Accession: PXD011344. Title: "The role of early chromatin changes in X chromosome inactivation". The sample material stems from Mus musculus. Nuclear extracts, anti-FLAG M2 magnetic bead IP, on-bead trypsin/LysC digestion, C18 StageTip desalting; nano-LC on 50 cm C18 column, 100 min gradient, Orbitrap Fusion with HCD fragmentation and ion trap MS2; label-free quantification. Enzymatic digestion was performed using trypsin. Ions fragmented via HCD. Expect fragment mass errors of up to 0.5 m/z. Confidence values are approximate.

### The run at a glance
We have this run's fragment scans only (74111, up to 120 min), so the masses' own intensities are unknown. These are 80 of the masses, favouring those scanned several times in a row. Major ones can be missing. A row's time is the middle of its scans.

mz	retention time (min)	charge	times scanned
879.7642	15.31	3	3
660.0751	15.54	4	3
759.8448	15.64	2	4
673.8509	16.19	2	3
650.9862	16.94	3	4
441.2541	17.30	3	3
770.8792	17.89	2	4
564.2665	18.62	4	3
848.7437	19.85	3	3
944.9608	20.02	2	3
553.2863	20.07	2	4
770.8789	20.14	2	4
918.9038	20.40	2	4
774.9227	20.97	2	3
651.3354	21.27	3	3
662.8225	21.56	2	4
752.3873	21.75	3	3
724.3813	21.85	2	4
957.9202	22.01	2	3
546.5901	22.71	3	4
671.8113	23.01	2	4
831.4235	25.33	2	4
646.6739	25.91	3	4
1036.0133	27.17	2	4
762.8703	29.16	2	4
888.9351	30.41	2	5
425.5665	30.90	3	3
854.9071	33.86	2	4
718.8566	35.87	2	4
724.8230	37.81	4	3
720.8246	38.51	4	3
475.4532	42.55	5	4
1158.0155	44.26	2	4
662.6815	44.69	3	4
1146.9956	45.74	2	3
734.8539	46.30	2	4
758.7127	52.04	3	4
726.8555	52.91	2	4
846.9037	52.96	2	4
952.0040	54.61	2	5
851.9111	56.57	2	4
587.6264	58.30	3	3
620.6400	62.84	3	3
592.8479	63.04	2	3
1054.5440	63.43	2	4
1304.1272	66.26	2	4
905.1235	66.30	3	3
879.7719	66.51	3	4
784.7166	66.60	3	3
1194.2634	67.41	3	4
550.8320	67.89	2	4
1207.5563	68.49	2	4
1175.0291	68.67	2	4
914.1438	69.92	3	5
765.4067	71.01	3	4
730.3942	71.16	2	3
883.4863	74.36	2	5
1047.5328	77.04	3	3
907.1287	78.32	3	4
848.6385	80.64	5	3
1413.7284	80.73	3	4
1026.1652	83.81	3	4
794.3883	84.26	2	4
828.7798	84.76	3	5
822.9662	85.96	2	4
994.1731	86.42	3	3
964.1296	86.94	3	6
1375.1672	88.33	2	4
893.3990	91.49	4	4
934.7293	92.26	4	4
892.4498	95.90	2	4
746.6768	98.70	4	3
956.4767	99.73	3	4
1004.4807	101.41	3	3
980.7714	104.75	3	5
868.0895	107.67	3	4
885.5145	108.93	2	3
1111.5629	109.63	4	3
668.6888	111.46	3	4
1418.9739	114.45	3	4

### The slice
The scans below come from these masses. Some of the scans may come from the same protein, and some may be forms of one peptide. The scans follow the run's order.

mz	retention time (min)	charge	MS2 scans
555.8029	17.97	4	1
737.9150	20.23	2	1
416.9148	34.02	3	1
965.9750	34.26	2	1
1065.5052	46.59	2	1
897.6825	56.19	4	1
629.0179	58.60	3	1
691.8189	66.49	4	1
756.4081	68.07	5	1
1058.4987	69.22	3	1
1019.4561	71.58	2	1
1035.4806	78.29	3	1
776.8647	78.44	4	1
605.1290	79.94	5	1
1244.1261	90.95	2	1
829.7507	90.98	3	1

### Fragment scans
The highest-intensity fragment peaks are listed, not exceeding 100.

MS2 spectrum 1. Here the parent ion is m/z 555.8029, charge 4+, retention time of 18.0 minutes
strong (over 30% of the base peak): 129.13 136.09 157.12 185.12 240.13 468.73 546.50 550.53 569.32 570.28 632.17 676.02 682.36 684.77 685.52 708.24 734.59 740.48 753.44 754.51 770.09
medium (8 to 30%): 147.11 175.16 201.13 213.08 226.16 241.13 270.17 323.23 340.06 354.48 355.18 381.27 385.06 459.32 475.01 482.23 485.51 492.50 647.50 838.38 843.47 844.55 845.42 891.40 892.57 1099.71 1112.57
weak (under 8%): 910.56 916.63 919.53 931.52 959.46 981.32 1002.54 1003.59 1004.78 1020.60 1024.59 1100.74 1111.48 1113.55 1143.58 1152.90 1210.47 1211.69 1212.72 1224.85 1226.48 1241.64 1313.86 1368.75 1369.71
Assigned peaks: [(129.13, "y1-18 or b2^2+"), (136.09, "immonium Y"), (147.11, "y1"), (201.13, "y2-17"), (354.48, "b3"), (381.27, "y3"), (482.23, "y4"), (550.53, "b9^2+"), (569.32, "y5"), (570.28, "y5 M+1"), (647.50, "b11-18^2+"), (676.02, "b12-18^2+"), (682.36, "y6"), (684.77, "b12^2+"), (734.59, "b13^2+"), (753.44, "y7"), (754.51, "y7 M+1"), (770.09, "b14^2+"), (891.40, "y9-18"), (892.57, "y9-17"), (1024.59, "y10"), (1099.71, "b9"), (1100.74, "b9 M+1"), (1368.75, "b12"), (1369.71, "b12 M+1")]
Possible identities:
1. KKPKPYVEEPDGVAISTYAK | very strong
Source protein: Rho GTPase-activating protein 39 (Arhgap39, P59281)

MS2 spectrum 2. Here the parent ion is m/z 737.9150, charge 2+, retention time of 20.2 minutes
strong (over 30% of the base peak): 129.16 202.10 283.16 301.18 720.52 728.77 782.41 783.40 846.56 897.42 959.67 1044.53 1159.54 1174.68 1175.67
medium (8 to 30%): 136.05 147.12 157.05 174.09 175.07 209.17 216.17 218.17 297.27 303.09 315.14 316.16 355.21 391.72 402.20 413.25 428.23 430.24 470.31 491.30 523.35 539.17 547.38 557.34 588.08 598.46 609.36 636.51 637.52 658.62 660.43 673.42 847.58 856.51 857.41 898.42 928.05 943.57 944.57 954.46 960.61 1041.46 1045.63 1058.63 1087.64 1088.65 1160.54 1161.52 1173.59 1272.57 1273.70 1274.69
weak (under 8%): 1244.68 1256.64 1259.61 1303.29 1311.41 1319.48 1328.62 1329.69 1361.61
Assigned peaks: [(129.16, "y1-18"), (147.12, "y1"), (174.09, "a2"), (202.10, "b2"), (218.17, "y2"), (283.16, "b3-18"), (301.18, "b3"), (547.38, "y6"), (588.08, "y12^2+"), (660.43, "y7"), (728.77, "precursor-18^2+"), (846.56, "y9"), (847.58, "y9 M+1"), (959.67, "y10"), (960.61, "y10 M+1"), (1087.64, "y11"), (1088.65, "y11 M+1"), (1174.68, "y12"), (1175.67, "y12 M+1"), (1256.64, "y13-17"), (1273.70, "y13"), (1274.69, "y13 M+1"), (1328.62, "b14")]
Possible identities:
1. NSVSQISVLSGGKAK | very strong
Source protein: Actin-related protein 2/3 complex subunit 1B (Arpc1b, Q9WV32)

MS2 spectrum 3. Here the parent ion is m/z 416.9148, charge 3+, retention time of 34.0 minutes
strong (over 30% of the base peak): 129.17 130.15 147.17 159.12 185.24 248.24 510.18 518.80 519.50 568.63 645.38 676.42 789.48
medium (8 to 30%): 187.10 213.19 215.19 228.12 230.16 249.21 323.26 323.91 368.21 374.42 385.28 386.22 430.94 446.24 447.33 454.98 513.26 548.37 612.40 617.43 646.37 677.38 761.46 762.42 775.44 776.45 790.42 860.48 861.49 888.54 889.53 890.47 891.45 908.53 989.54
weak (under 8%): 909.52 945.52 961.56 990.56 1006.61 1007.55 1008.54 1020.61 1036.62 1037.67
Assigned peaks: no assignments
Possible identities: unidentified

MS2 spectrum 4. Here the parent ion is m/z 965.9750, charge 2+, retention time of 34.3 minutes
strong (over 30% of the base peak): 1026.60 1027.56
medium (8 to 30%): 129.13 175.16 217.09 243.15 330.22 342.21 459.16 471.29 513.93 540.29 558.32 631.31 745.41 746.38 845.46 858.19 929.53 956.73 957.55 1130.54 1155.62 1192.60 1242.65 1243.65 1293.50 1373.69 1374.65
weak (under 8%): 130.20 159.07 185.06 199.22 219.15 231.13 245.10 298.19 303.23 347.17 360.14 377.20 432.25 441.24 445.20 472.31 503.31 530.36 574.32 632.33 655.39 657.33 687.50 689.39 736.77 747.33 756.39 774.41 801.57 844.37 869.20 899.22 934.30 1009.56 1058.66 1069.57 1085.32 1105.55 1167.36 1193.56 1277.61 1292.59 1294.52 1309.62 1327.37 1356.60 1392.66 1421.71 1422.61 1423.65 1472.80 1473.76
Assigned peaks: [(175.16, "y1"), (199.22, "b2-18"), (217.09, "b2"), (330.22, "b3"), (347.17, "y3"), (441.24, "b4-18"), (459.16, "b4"), (513.93, "y9^2+"), (530.36, "a5"), (540.29, "b5-18"), (558.32, "b5"), (574.32, "y5"), (687.50, "y12^2+"), (689.39, "b6"), (801.57, "y14^2+"), (858.19, "y15^2+"), (929.53, "y8"), (1009.56, "y9-17"), (1026.60, "y9"), (1027.56, "y9 M+1"), (1155.62, "y10"), (1242.65, "y11"), (1243.65, "y11 M+1"), (1356.60, "y12-17"), (1373.69, "y12"), (1374.65, "y12 M+1"), (1472.80, "y13"), (1473.76, "y13 M+1")]
Possible identities:
1. SEIEVMSEPPEEKVTAR | very strong
Source protein: SLIT-ROBO Rho GTPase-activating protein 2 (Srgap2, Q91Z67)

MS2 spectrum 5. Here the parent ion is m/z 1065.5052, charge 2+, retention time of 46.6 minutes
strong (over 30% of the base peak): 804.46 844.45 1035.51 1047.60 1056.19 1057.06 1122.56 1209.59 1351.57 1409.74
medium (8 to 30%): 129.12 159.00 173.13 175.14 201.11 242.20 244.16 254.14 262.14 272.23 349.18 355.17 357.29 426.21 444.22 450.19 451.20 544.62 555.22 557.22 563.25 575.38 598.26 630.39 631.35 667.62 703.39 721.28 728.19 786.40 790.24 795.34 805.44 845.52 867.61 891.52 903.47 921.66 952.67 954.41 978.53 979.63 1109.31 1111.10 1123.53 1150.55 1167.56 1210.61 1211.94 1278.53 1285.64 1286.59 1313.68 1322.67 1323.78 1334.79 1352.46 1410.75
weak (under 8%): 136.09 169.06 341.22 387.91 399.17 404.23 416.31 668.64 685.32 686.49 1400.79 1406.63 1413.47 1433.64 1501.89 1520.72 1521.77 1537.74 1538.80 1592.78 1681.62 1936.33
Assigned peaks: [(173.13, "a2"), (175.14, "y1"), (201.11, "b2"), (244.16, "y2-18"), (262.14, "y2"), (349.18, "y3"), (357.29, "b4-18"), (444.22, "b5-18"), (450.19, "y4"), (451.20, "y4 M+1"), (563.25, "y5"), (575.38, "b6-18"), (703.39, "b7-18"), (721.28, "b7"), (786.40, "y8-18"), (804.46, "y8"), (805.44, "y8 M+1"), (891.52, "y9"), (903.47, "b9-18"), (978.53, "y10"), (979.63, "y10 M+1"), (1035.51, "y11"), (1056.19, "precursor-18^2+"), (1122.56, "y12"), (1123.53, "y12 M+1"), (1209.59, "y13"), (1210.61, "y13 M+1"), (1322.67, "y14"), (1323.78, "y14 M+1"), (1406.63, "b15-17"), (1409.74, "y15"), (1410.75, "y15 M+1"), (1520.72, "y16-17"), (1521.77, "y16-17 M+1"), (1537.74, "y16"), (1538.80, "y16 M+1")]
Possible identities:
1. SLSSSMQSLSSGSSPGSLTSSR | very strong
Source protein: Protein KIBRA (Wwc1, Q5SXA9)

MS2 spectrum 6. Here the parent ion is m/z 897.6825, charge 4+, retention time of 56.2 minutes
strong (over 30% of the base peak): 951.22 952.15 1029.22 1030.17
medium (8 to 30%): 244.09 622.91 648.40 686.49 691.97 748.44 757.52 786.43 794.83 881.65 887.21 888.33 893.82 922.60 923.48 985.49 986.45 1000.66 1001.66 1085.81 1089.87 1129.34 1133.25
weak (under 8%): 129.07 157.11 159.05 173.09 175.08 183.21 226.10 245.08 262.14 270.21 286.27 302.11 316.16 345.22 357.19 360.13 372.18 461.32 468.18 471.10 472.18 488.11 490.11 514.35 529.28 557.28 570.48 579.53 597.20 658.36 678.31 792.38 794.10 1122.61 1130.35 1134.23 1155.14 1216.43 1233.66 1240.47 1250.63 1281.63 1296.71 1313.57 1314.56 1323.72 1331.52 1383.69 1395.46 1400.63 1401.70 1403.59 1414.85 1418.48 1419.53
Assigned peaks: [(129.07, "y1-18"), (175.08, "a2"), (226.10, "y2-18"), (244.09, "y2"), (262.14, "a3"), (357.19, "y3"), (514.35, "y9^2+"), (597.20, "b6"), (622.91, "b13^2+"), (686.49, "y6"), (757.52, "b16-18^2+"), (794.83, "b17^2+"), (887.21, "y16^2+ or b28^3+"), (922.60, "y17^2+"), (951.22, "y18^2+"), (1000.66, "y19^2+"), (1029.22, "y20^2+"), (1085.81, "y21^2+"), (1129.34, "y22^2+ or y34^3+"), (1313.57, "b14-18"), (1331.52, "b14"), (1400.63, "b15-18"), (1401.70, "b15-18 M+1"), (1418.48, "b15"), (1419.53, "b15 M+1")]
Possible identities:
1. SDSHGLGSSLTDSSSLGVGASCRPSSQPIMSQNLPK | very strong
Source protein: SLIT-ROBO Rho GTPase-activating protein 2 (Srgap2, Q91Z67)

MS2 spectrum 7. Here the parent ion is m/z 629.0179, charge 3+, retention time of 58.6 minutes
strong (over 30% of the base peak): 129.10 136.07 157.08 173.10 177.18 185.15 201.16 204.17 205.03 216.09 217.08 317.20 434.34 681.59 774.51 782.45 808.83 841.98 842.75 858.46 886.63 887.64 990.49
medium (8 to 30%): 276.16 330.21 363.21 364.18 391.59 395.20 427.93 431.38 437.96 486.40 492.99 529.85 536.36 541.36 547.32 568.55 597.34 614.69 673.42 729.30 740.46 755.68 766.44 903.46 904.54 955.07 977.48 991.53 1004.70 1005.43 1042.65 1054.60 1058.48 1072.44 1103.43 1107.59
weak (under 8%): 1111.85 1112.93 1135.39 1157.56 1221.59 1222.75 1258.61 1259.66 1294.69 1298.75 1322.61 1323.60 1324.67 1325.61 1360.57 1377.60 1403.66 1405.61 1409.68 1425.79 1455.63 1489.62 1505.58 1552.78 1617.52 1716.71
Assigned peaks: [(129.10, "y1-18"), (204.17, "y2"), (317.20, "y3"), (541.36, "y5-17"), (547.32, "b10-18^2+"), (673.42, "y6"), (774.51, "y7"), (782.45, "b7"), (808.83, "y14^2+"), (858.46, "y15^2+"), (886.63, "y16^2+"), (903.46, "y8"), (990.49, "y9"), (991.53, "y9 M+1"), (1455.63, "b13")]
Possible identities:
1. LGVLRQDLSETDQLLGK | very strong
Source protein: [F-actin]-monooxygenase MICAL1 (Mical1, Q8VDP3)

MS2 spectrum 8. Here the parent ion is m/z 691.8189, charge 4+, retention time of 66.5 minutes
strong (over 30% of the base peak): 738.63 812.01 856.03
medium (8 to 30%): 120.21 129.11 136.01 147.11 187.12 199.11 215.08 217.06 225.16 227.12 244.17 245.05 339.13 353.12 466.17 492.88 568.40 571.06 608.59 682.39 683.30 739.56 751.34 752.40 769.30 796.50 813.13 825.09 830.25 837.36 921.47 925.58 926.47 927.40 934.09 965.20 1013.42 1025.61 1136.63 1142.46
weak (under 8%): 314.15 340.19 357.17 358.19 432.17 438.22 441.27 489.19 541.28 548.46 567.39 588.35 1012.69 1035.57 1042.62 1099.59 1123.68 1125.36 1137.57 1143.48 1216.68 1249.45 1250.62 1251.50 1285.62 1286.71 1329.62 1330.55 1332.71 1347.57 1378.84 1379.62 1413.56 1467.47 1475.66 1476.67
Assigned peaks: [(120.21, "immonium F"), (129.11, "y1-18"), (147.11, "y1"), (225.16, "b2"), (353.12, "b3"), (438.22, "a4"), (466.17, "b4"), (492.88, "y12^3+"), (567.39, "b5"), (682.39, "b6"), (738.63, "y12^2+"), (751.34, "b7-18"), (769.30, "b7"), (812.01, "y13^2+"), (934.09, "y15^2+"), (1013.42, "b9"), (1035.57, "y8"), (1099.59, "y18^2+"), (1136.63, "y9"), (1137.57, "y9 M+1"), (1142.46, "b10"), (1143.48, "b10 M+1"), (1378.84, "y11"), (1475.66, "y12"), (1476.67, "y12 M+1")]
Possible identities:
1. SHQLTDSEDEFPEITEEMEKEIK | very strong
Source protein: Sentrin-specific protease 1 (Senp1, P59110)

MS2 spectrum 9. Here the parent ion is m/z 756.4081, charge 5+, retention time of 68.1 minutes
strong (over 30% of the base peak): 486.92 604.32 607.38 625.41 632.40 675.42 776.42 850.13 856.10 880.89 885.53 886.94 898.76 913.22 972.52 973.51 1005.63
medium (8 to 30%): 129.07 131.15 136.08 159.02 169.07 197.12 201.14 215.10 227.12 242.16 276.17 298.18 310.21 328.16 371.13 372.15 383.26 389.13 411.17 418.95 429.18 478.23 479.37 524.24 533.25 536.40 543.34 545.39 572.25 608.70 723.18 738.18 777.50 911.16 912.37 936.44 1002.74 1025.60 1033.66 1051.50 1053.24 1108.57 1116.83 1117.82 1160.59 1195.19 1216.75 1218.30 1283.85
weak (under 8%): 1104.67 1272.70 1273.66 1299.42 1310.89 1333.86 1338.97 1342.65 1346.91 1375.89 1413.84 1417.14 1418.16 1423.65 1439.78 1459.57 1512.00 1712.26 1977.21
Assigned peaks: [(242.16, "b2"), (276.17, "y2"), (371.13, "b3"), (383.26, "b6^2+"), (418.95, "b7^2+"), (486.92, "y9^2+"), (533.25, "y4"), (543.34, "y10^2+"), (604.32, "y5"), (675.42, "y6"), (776.42, "y7"), (777.50, "y7 M+1"), (898.76, "b23^3+"), (911.16, "y24^3+"), (936.44, "b24^3+"), (972.52, "y9"), (973.51, "y9 M+1"), (1005.63, "y27^3+"), (1025.60, "y18^2+"), (1299.42, "y23-18^2+"), (1342.65, "y12")]
Possible identities:
1. LQEQEHAVLDSVELHLRVPLEKEIPVTAAQETR | very strong
Source protein: Sentrin-specific protease 1 (Senp1, P59110)

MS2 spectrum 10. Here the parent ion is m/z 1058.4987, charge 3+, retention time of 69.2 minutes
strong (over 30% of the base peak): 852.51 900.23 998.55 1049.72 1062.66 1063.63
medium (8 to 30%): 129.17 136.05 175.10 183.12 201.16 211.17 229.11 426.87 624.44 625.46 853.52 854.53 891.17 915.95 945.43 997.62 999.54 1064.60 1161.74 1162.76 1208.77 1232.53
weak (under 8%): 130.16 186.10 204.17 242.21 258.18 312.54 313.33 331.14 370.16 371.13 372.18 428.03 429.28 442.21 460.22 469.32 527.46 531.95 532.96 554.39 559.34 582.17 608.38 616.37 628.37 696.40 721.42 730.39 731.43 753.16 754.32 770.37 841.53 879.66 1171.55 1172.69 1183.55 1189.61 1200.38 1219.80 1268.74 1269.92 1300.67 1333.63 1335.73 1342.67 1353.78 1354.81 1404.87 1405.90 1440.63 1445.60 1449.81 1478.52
Assigned peaks: [(136.05, "immonium Y"), (175.10, "y1"), (426.87, "y8^2+"), (527.46, "y5"), (531.95, "y10^2+"), (624.44, "y6"), (625.46, "y6 M+1"), (730.39, "b6"), (841.53, "b15^2+"), (852.51, "y8"), (853.52, "y8 M+1"), (945.43, "b8"), (997.62, "b19-18^2+"), (1062.66, "y10"), (1063.63, "y10 M+1"), (1161.74, "y11"), (1171.55, "b10-17"), (1404.87, "y14"), (1405.90, "y14 M+1")]
Possible identities:
1. QRGSWDSQQDGSGYESDGAVPLPMPGPVVR picked at isotope +1 | strong
Source protein: Rho GTPase-activating protein 39 (Arhgap39, P59281)

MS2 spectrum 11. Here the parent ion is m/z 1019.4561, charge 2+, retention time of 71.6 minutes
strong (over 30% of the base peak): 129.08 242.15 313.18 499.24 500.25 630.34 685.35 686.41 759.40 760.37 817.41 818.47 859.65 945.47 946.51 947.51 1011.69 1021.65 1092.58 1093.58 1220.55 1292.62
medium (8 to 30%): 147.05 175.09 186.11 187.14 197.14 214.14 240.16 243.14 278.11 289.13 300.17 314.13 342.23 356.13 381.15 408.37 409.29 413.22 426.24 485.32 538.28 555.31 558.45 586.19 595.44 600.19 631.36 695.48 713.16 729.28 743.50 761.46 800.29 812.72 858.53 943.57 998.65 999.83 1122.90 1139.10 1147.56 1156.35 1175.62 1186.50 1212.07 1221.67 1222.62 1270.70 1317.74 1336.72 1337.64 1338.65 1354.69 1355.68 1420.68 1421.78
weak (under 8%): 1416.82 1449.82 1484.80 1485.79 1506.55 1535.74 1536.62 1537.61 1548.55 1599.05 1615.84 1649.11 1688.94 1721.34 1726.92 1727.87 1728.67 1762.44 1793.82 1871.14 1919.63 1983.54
Assigned peaks: [(175.09, "y1"), (187.14, "b2"), (214.14, "y2-18"), (289.13, "y3"), (300.17, "b3-18"), (485.32, "b5-18"), (499.24, "y5"), (500.25, "y5 M+1"), (600.19, "b6-18"), (630.34, "y6"), (631.36, "y6 M+1"), (729.28, "b7-18"), (759.40, "y7"), (800.29, "b8-18"), (818.47, "b8"), (858.53, "y8"), (945.47, "y9"), (946.51, "b9"), (947.51, "b9 M+1"), (1092.58, "y10"), (1093.58, "b10"), (1220.55, "y11"), (1221.67, "y11 M+1"), (1420.68, "y13"), (1421.78, "y13 M+1"), (1535.74, "y14")]
Possible identities:
1. EGMGQDEAQFSVEMPLGGR | very strong
Source protein: Splicing factor Cactin (Cactin, Q9CS00)

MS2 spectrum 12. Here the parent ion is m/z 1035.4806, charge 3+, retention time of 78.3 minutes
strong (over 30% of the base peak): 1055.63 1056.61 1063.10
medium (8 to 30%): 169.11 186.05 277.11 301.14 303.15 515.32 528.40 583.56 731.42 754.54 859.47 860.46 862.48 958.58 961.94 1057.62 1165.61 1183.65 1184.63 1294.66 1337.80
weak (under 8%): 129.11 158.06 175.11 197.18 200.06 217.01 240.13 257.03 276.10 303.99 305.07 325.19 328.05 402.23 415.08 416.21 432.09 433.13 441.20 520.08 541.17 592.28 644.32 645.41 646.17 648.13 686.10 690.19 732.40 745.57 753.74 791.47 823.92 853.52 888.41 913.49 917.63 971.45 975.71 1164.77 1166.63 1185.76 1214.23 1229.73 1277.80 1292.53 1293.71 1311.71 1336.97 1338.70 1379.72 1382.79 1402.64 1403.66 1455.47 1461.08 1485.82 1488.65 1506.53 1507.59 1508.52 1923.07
Assigned peaks: [(158.06, "y1-17"), (175.11, "y1"), (277.11, "b2"), (303.15, "y2"), (402.23, "y3"), (515.32, "y4"), (528.40, "y9^2+"), (592.28, "y10^2+"), (644.32, "y5"), (731.42, "y6"), (732.40, "y6 M+1"), (753.74, "b13^2+"), (859.47, "y7"), (860.46, "y7 M+1"), (958.58, "y8"), (1055.63, "y9"), (1056.61, "y9 M+1"), (1165.61, "y10-18"), (1183.65, "y10"), (1184.63, "y10 M+1"), (1294.66, "y11-17"), (1311.71, "y11"), (1382.79, "y12"), (1485.82, "y13"), (1488.65, "b13-18"), (1506.53, "b13"), (1507.59, "b13 M+1")]
Possible identities:
1. FEFQPHMGDMASQLCAQQPVQSELVQR | very strong
Source protein: SLIT-ROBO Rho GTPase-activating protein 2 (Srgap2, Q91Z67)

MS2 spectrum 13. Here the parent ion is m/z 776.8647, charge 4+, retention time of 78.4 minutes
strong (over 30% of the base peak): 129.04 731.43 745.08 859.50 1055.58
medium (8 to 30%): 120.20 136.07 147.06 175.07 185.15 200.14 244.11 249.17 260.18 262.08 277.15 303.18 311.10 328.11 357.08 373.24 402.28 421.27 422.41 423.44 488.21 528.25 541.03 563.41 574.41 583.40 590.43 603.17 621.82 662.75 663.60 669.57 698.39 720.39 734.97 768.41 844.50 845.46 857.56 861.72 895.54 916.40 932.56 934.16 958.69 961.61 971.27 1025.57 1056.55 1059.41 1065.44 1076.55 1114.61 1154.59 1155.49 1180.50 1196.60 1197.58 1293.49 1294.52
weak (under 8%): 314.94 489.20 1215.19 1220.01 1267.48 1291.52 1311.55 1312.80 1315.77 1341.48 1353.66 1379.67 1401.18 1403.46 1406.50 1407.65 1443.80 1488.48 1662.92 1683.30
The same neutral mass as scan 12, in a different charge state and at about the same time. The peaks in common include that scan's y1, y2, y3, y6, y7, y8, y9 and y11.
Assigned peaks: [(120.20, "immonium F"), (175.07, "y1"), (249.17, "a2"), (277.15, "b2"), (303.18, "y2"), (402.28, "y3"), (731.43, "y6"), (745.08, "b13-18^2+"), (768.41, "b6-18"), (859.50, "y7"), (861.72, "b15^2+"), (934.16, "y17-18^2+"), (958.69, "y8"), (961.61, "b17^2+"), (1025.57, "b18^2+"), (1055.58, "y9"), (1056.55, "y9 M+1"), (1114.61, "b20-18^2+"), (1291.52, "b11"), (1311.55, "y11"), (1341.48, "y24^2+"), (1406.50, "y25-17^2+")]
Possible identities:
1. FEFQPHMGDMASQLCAQQPVQSELVQR | very strong
Source protein: SLIT-ROBO Rho GTPase-activating protein 2 (Srgap2, Q91Z67)

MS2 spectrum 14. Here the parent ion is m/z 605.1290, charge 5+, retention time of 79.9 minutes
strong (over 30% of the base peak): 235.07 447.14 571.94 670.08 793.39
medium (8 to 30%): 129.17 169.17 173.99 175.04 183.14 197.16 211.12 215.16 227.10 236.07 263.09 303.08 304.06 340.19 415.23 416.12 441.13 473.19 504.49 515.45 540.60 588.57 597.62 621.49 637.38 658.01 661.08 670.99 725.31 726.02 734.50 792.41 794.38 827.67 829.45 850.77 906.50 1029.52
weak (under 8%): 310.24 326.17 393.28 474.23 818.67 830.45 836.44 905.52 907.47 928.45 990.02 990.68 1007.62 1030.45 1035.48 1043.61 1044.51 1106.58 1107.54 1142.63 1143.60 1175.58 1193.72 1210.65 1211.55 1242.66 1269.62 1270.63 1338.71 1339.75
Assigned peaks: [(129.17, "y1-18"), (235.07, "a2"), (263.09, "b2"), (303.08, "y5^2+"), (415.23, "y7^2+"), (473.19, "b4"), (515.45, "y9^2+"), (571.94, "y10^2+"), (621.49, "y11^2+"), (670.08, "y12^2+"), (734.50, "y13^2+"), (818.67, "y15-18^2+"), (827.67, "y15^2+"), (829.45, "y7"), (830.45, "y7 M+1"), (850.77, "y23^3+"), (928.45, "y8"), (990.02, "y18^2+"), (1029.52, "y9"), (1030.45, "y9 M+1"), (1043.61, "b9"), (1044.51, "b9 M+1"), (1142.63, "y10"), (1143.60, "y10 M+1"), (1269.62, "b11"), (1270.63, "b11 M+1"), (1338.71, "y12"), (1339.75, "y12 M+1")]
Possible identities:
1. DFPLESIKLPEVSVEPVLTVHSENKSK | very strong
Source protein: Pinin (Pnn, O35691)

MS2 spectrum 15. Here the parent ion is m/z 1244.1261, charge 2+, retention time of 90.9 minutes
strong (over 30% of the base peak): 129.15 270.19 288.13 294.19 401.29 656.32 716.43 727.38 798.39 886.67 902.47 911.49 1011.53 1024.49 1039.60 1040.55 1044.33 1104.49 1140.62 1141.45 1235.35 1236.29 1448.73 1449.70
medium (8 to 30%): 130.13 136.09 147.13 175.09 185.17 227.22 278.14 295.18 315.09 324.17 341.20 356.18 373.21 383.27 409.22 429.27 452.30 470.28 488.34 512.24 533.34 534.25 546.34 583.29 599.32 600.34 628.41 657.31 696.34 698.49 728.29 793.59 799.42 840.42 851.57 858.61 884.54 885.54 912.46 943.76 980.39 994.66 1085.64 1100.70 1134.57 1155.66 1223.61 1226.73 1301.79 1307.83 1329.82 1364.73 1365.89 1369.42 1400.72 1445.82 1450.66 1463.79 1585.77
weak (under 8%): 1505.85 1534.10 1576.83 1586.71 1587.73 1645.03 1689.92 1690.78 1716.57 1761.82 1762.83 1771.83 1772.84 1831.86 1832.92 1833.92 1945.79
Assigned peaks: [(129.15, "y1-18"), (147.13, "y1"), (270.19, "b3-18"), (288.13, "b3"), (294.19, "y2"), (373.21, "a4"), (383.27, "b4-18"), (401.29, "b4"), (409.22, "y3"), (470.28, "b5-18"), (488.34, "b5"), (512.24, "y4"), (583.29, "b6-18"), (599.32, "y5"), (656.32, "y6"), (657.31, "y6 M+1"), (698.49, "b7-18"), (716.43, "b7"), (727.38, "y7"), (728.29, "y7 M+1"), (793.59, "y15^2+"), (798.39, "y8"), (799.42, "y8 M+1"), (884.54, "b8-18"), (886.67, "y16^2+"), (902.47, "b8"), (911.49, "y9"), (912.46, "y9 M+1"), (1011.53, "a9"), (1024.49, "y10"), (1039.60, "b9"), (1040.55, "b9 M+1"), (1044.33, "y19^2+"), (1100.70, "y20^2+"), (1235.35, "precursor-18^2+"), (1364.73, "b12"), (1445.82, "b13-18"), (1448.73, "y14"), (1449.70, "y14 M+1"), (1463.79, "b13"), (1576.83, "b14"), (1585.77, "y15"), (1586.71, "y15 M+1"), (1689.92, "b15"), (1771.83, "y16"), (1831.86, "b17"), (1832.92, "b17 M+1")]
Possible identities:
1. STVLSLDWHPNNVLLAAGSCDFK | very strong
Source protein: Actin-related protein 2/3 complex subunit 1B (Arpc1b, Q9WV32) (or a close relative)

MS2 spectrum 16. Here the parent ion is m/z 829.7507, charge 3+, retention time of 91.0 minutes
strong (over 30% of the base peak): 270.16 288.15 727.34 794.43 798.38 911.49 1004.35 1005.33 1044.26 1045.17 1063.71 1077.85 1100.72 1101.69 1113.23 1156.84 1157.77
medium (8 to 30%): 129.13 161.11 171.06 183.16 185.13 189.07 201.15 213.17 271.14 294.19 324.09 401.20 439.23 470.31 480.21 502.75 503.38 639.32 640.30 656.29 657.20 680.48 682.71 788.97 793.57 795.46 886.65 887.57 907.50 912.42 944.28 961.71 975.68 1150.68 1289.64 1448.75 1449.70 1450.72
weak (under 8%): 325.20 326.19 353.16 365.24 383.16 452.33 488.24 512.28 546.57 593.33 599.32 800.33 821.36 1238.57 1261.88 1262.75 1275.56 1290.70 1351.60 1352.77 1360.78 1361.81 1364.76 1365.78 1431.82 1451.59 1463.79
The same neutral mass as scan 15, at another charge and at about the same time. The peaks in common include scan 15's y7, y8, y9, y14, y15^2+, y16^2+, y19^2+ and y20^2+.
Assigned peaks: [(129.13, "y1-18"), (161.11, "a2"), (171.06, "b2-18"), (189.07, "b2"), (201.15, "b4^2+"), (270.16, "b3-18"), (288.15, "b3"), (294.19, "y2"), (383.16, "b4-18"), (401.20, "b4"), (470.31, "b5-18"), (488.24, "b5"), (512.28, "y4"), (599.32, "y5"), (639.32, "y6-17"), (656.29, "y6"), (657.20, "y6 M+1"), (682.71, "b12^2+"), (727.34, "y7"), (788.97, "b14^2+"), (793.57, "y15^2+"), (798.38, "y8"), (886.65, "y16^2+"), (907.50, "b17-18^2+"), (911.49, "y9"), (912.42, "y9 M+1"), (944.28, "y17^2+"), (1044.26, "y19^2+"), (1100.72, "y20^2+"), (1351.60, "y13"), (1352.77, "y13 M+1"), (1364.76, "b12"), (1365.78, "b12 M+1"), (1431.82, "y14-17"), (1448.75, "y14"), (1449.70, "y14 M+1"), (1463.79, "b13")]
Possible identities:
1. STVLSLDWHPNNVLLAAGSCDFK | very strong
Source protein: Actin-related protein 2/3 complex subunit 1B (Arpc1b, Q9WV32) (or a close relative)

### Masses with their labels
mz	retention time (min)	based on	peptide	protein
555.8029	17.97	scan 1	KKPKPYVEEPDGVAISTYAK	Arhgap39
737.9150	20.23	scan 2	NSVSQISVLSGGKAK	Arpc1b
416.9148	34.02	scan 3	unknown	-
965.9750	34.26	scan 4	SEIEVMSEPPEEKVTAR	Srgap2
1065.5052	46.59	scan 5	SLSSSMQSLSSGSSPGSLTSSR	Wwc1
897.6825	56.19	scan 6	SDSHGLGSSLTDSSSLGVGASCRPSSQPIMSQNLPK	Srgap2
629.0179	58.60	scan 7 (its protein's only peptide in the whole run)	LGVLRQDLSETDQLLGK	Mical1 (rests on one peptide)
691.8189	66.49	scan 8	SHQLTDSEDEFPEITEEMEKEIK	Senp1
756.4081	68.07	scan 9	LQEQEHAVLDSVELHLRVPLEKEIPVTAAQETR	Senp1
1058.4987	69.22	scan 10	QRGSWDSQQDGSGYESDGAVPLPMPGPVVR picked at isotope +1	Arhgap39
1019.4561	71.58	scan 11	EGMGQDEAQFSVEMPLGGR	Cactin
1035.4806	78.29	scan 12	FEFQPHMGDMASQLCAQQPVQSELVQR	Srgap2
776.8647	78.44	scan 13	FEFQPHMGDMASQLCAQQPVQSELVQR	Srgap2
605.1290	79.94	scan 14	DFPLESIKLPEVSVEPVLTVHSENKSK	Pnn
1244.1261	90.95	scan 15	STVLSLDWHPNNVLLAAGSCDFK	Arpc1b (or a close relative)
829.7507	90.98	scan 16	STVLSLDWHPNNVLLAAGSCDFK	Arpc1b (or a close relative)

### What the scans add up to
- Scans 1 and 10: 2 peptides of Rho GTPase-activating protein 39 (Arhgap39, P59281). These scans cover residues 565-594 and 854-873 of its 1107 residues.
- Scans 2, 15 and 16: 2 peptides of Actin-related protein 2/3 complex subunit 1B (Arpc1b, Q9WV32). These scans cover residues 143-165 and 327-341 of its 372 residues. 1 of the peptides could also come from a close relative.
- Scans 4, 6, 12 and 13: 3 peptides of SLIT-ROBO Rho GTPase-activating protein 2 (Srgap2, Q91Z67). These scans cover residues 343-369, 799-815 and 852-887 of its 1071 residues.
- Scans 8 and 9: 2 peptides of Sentrin-specific protease 1 (Senp1, P59110). These scans cover residues 371-403 and 406-428 of its 640 residues.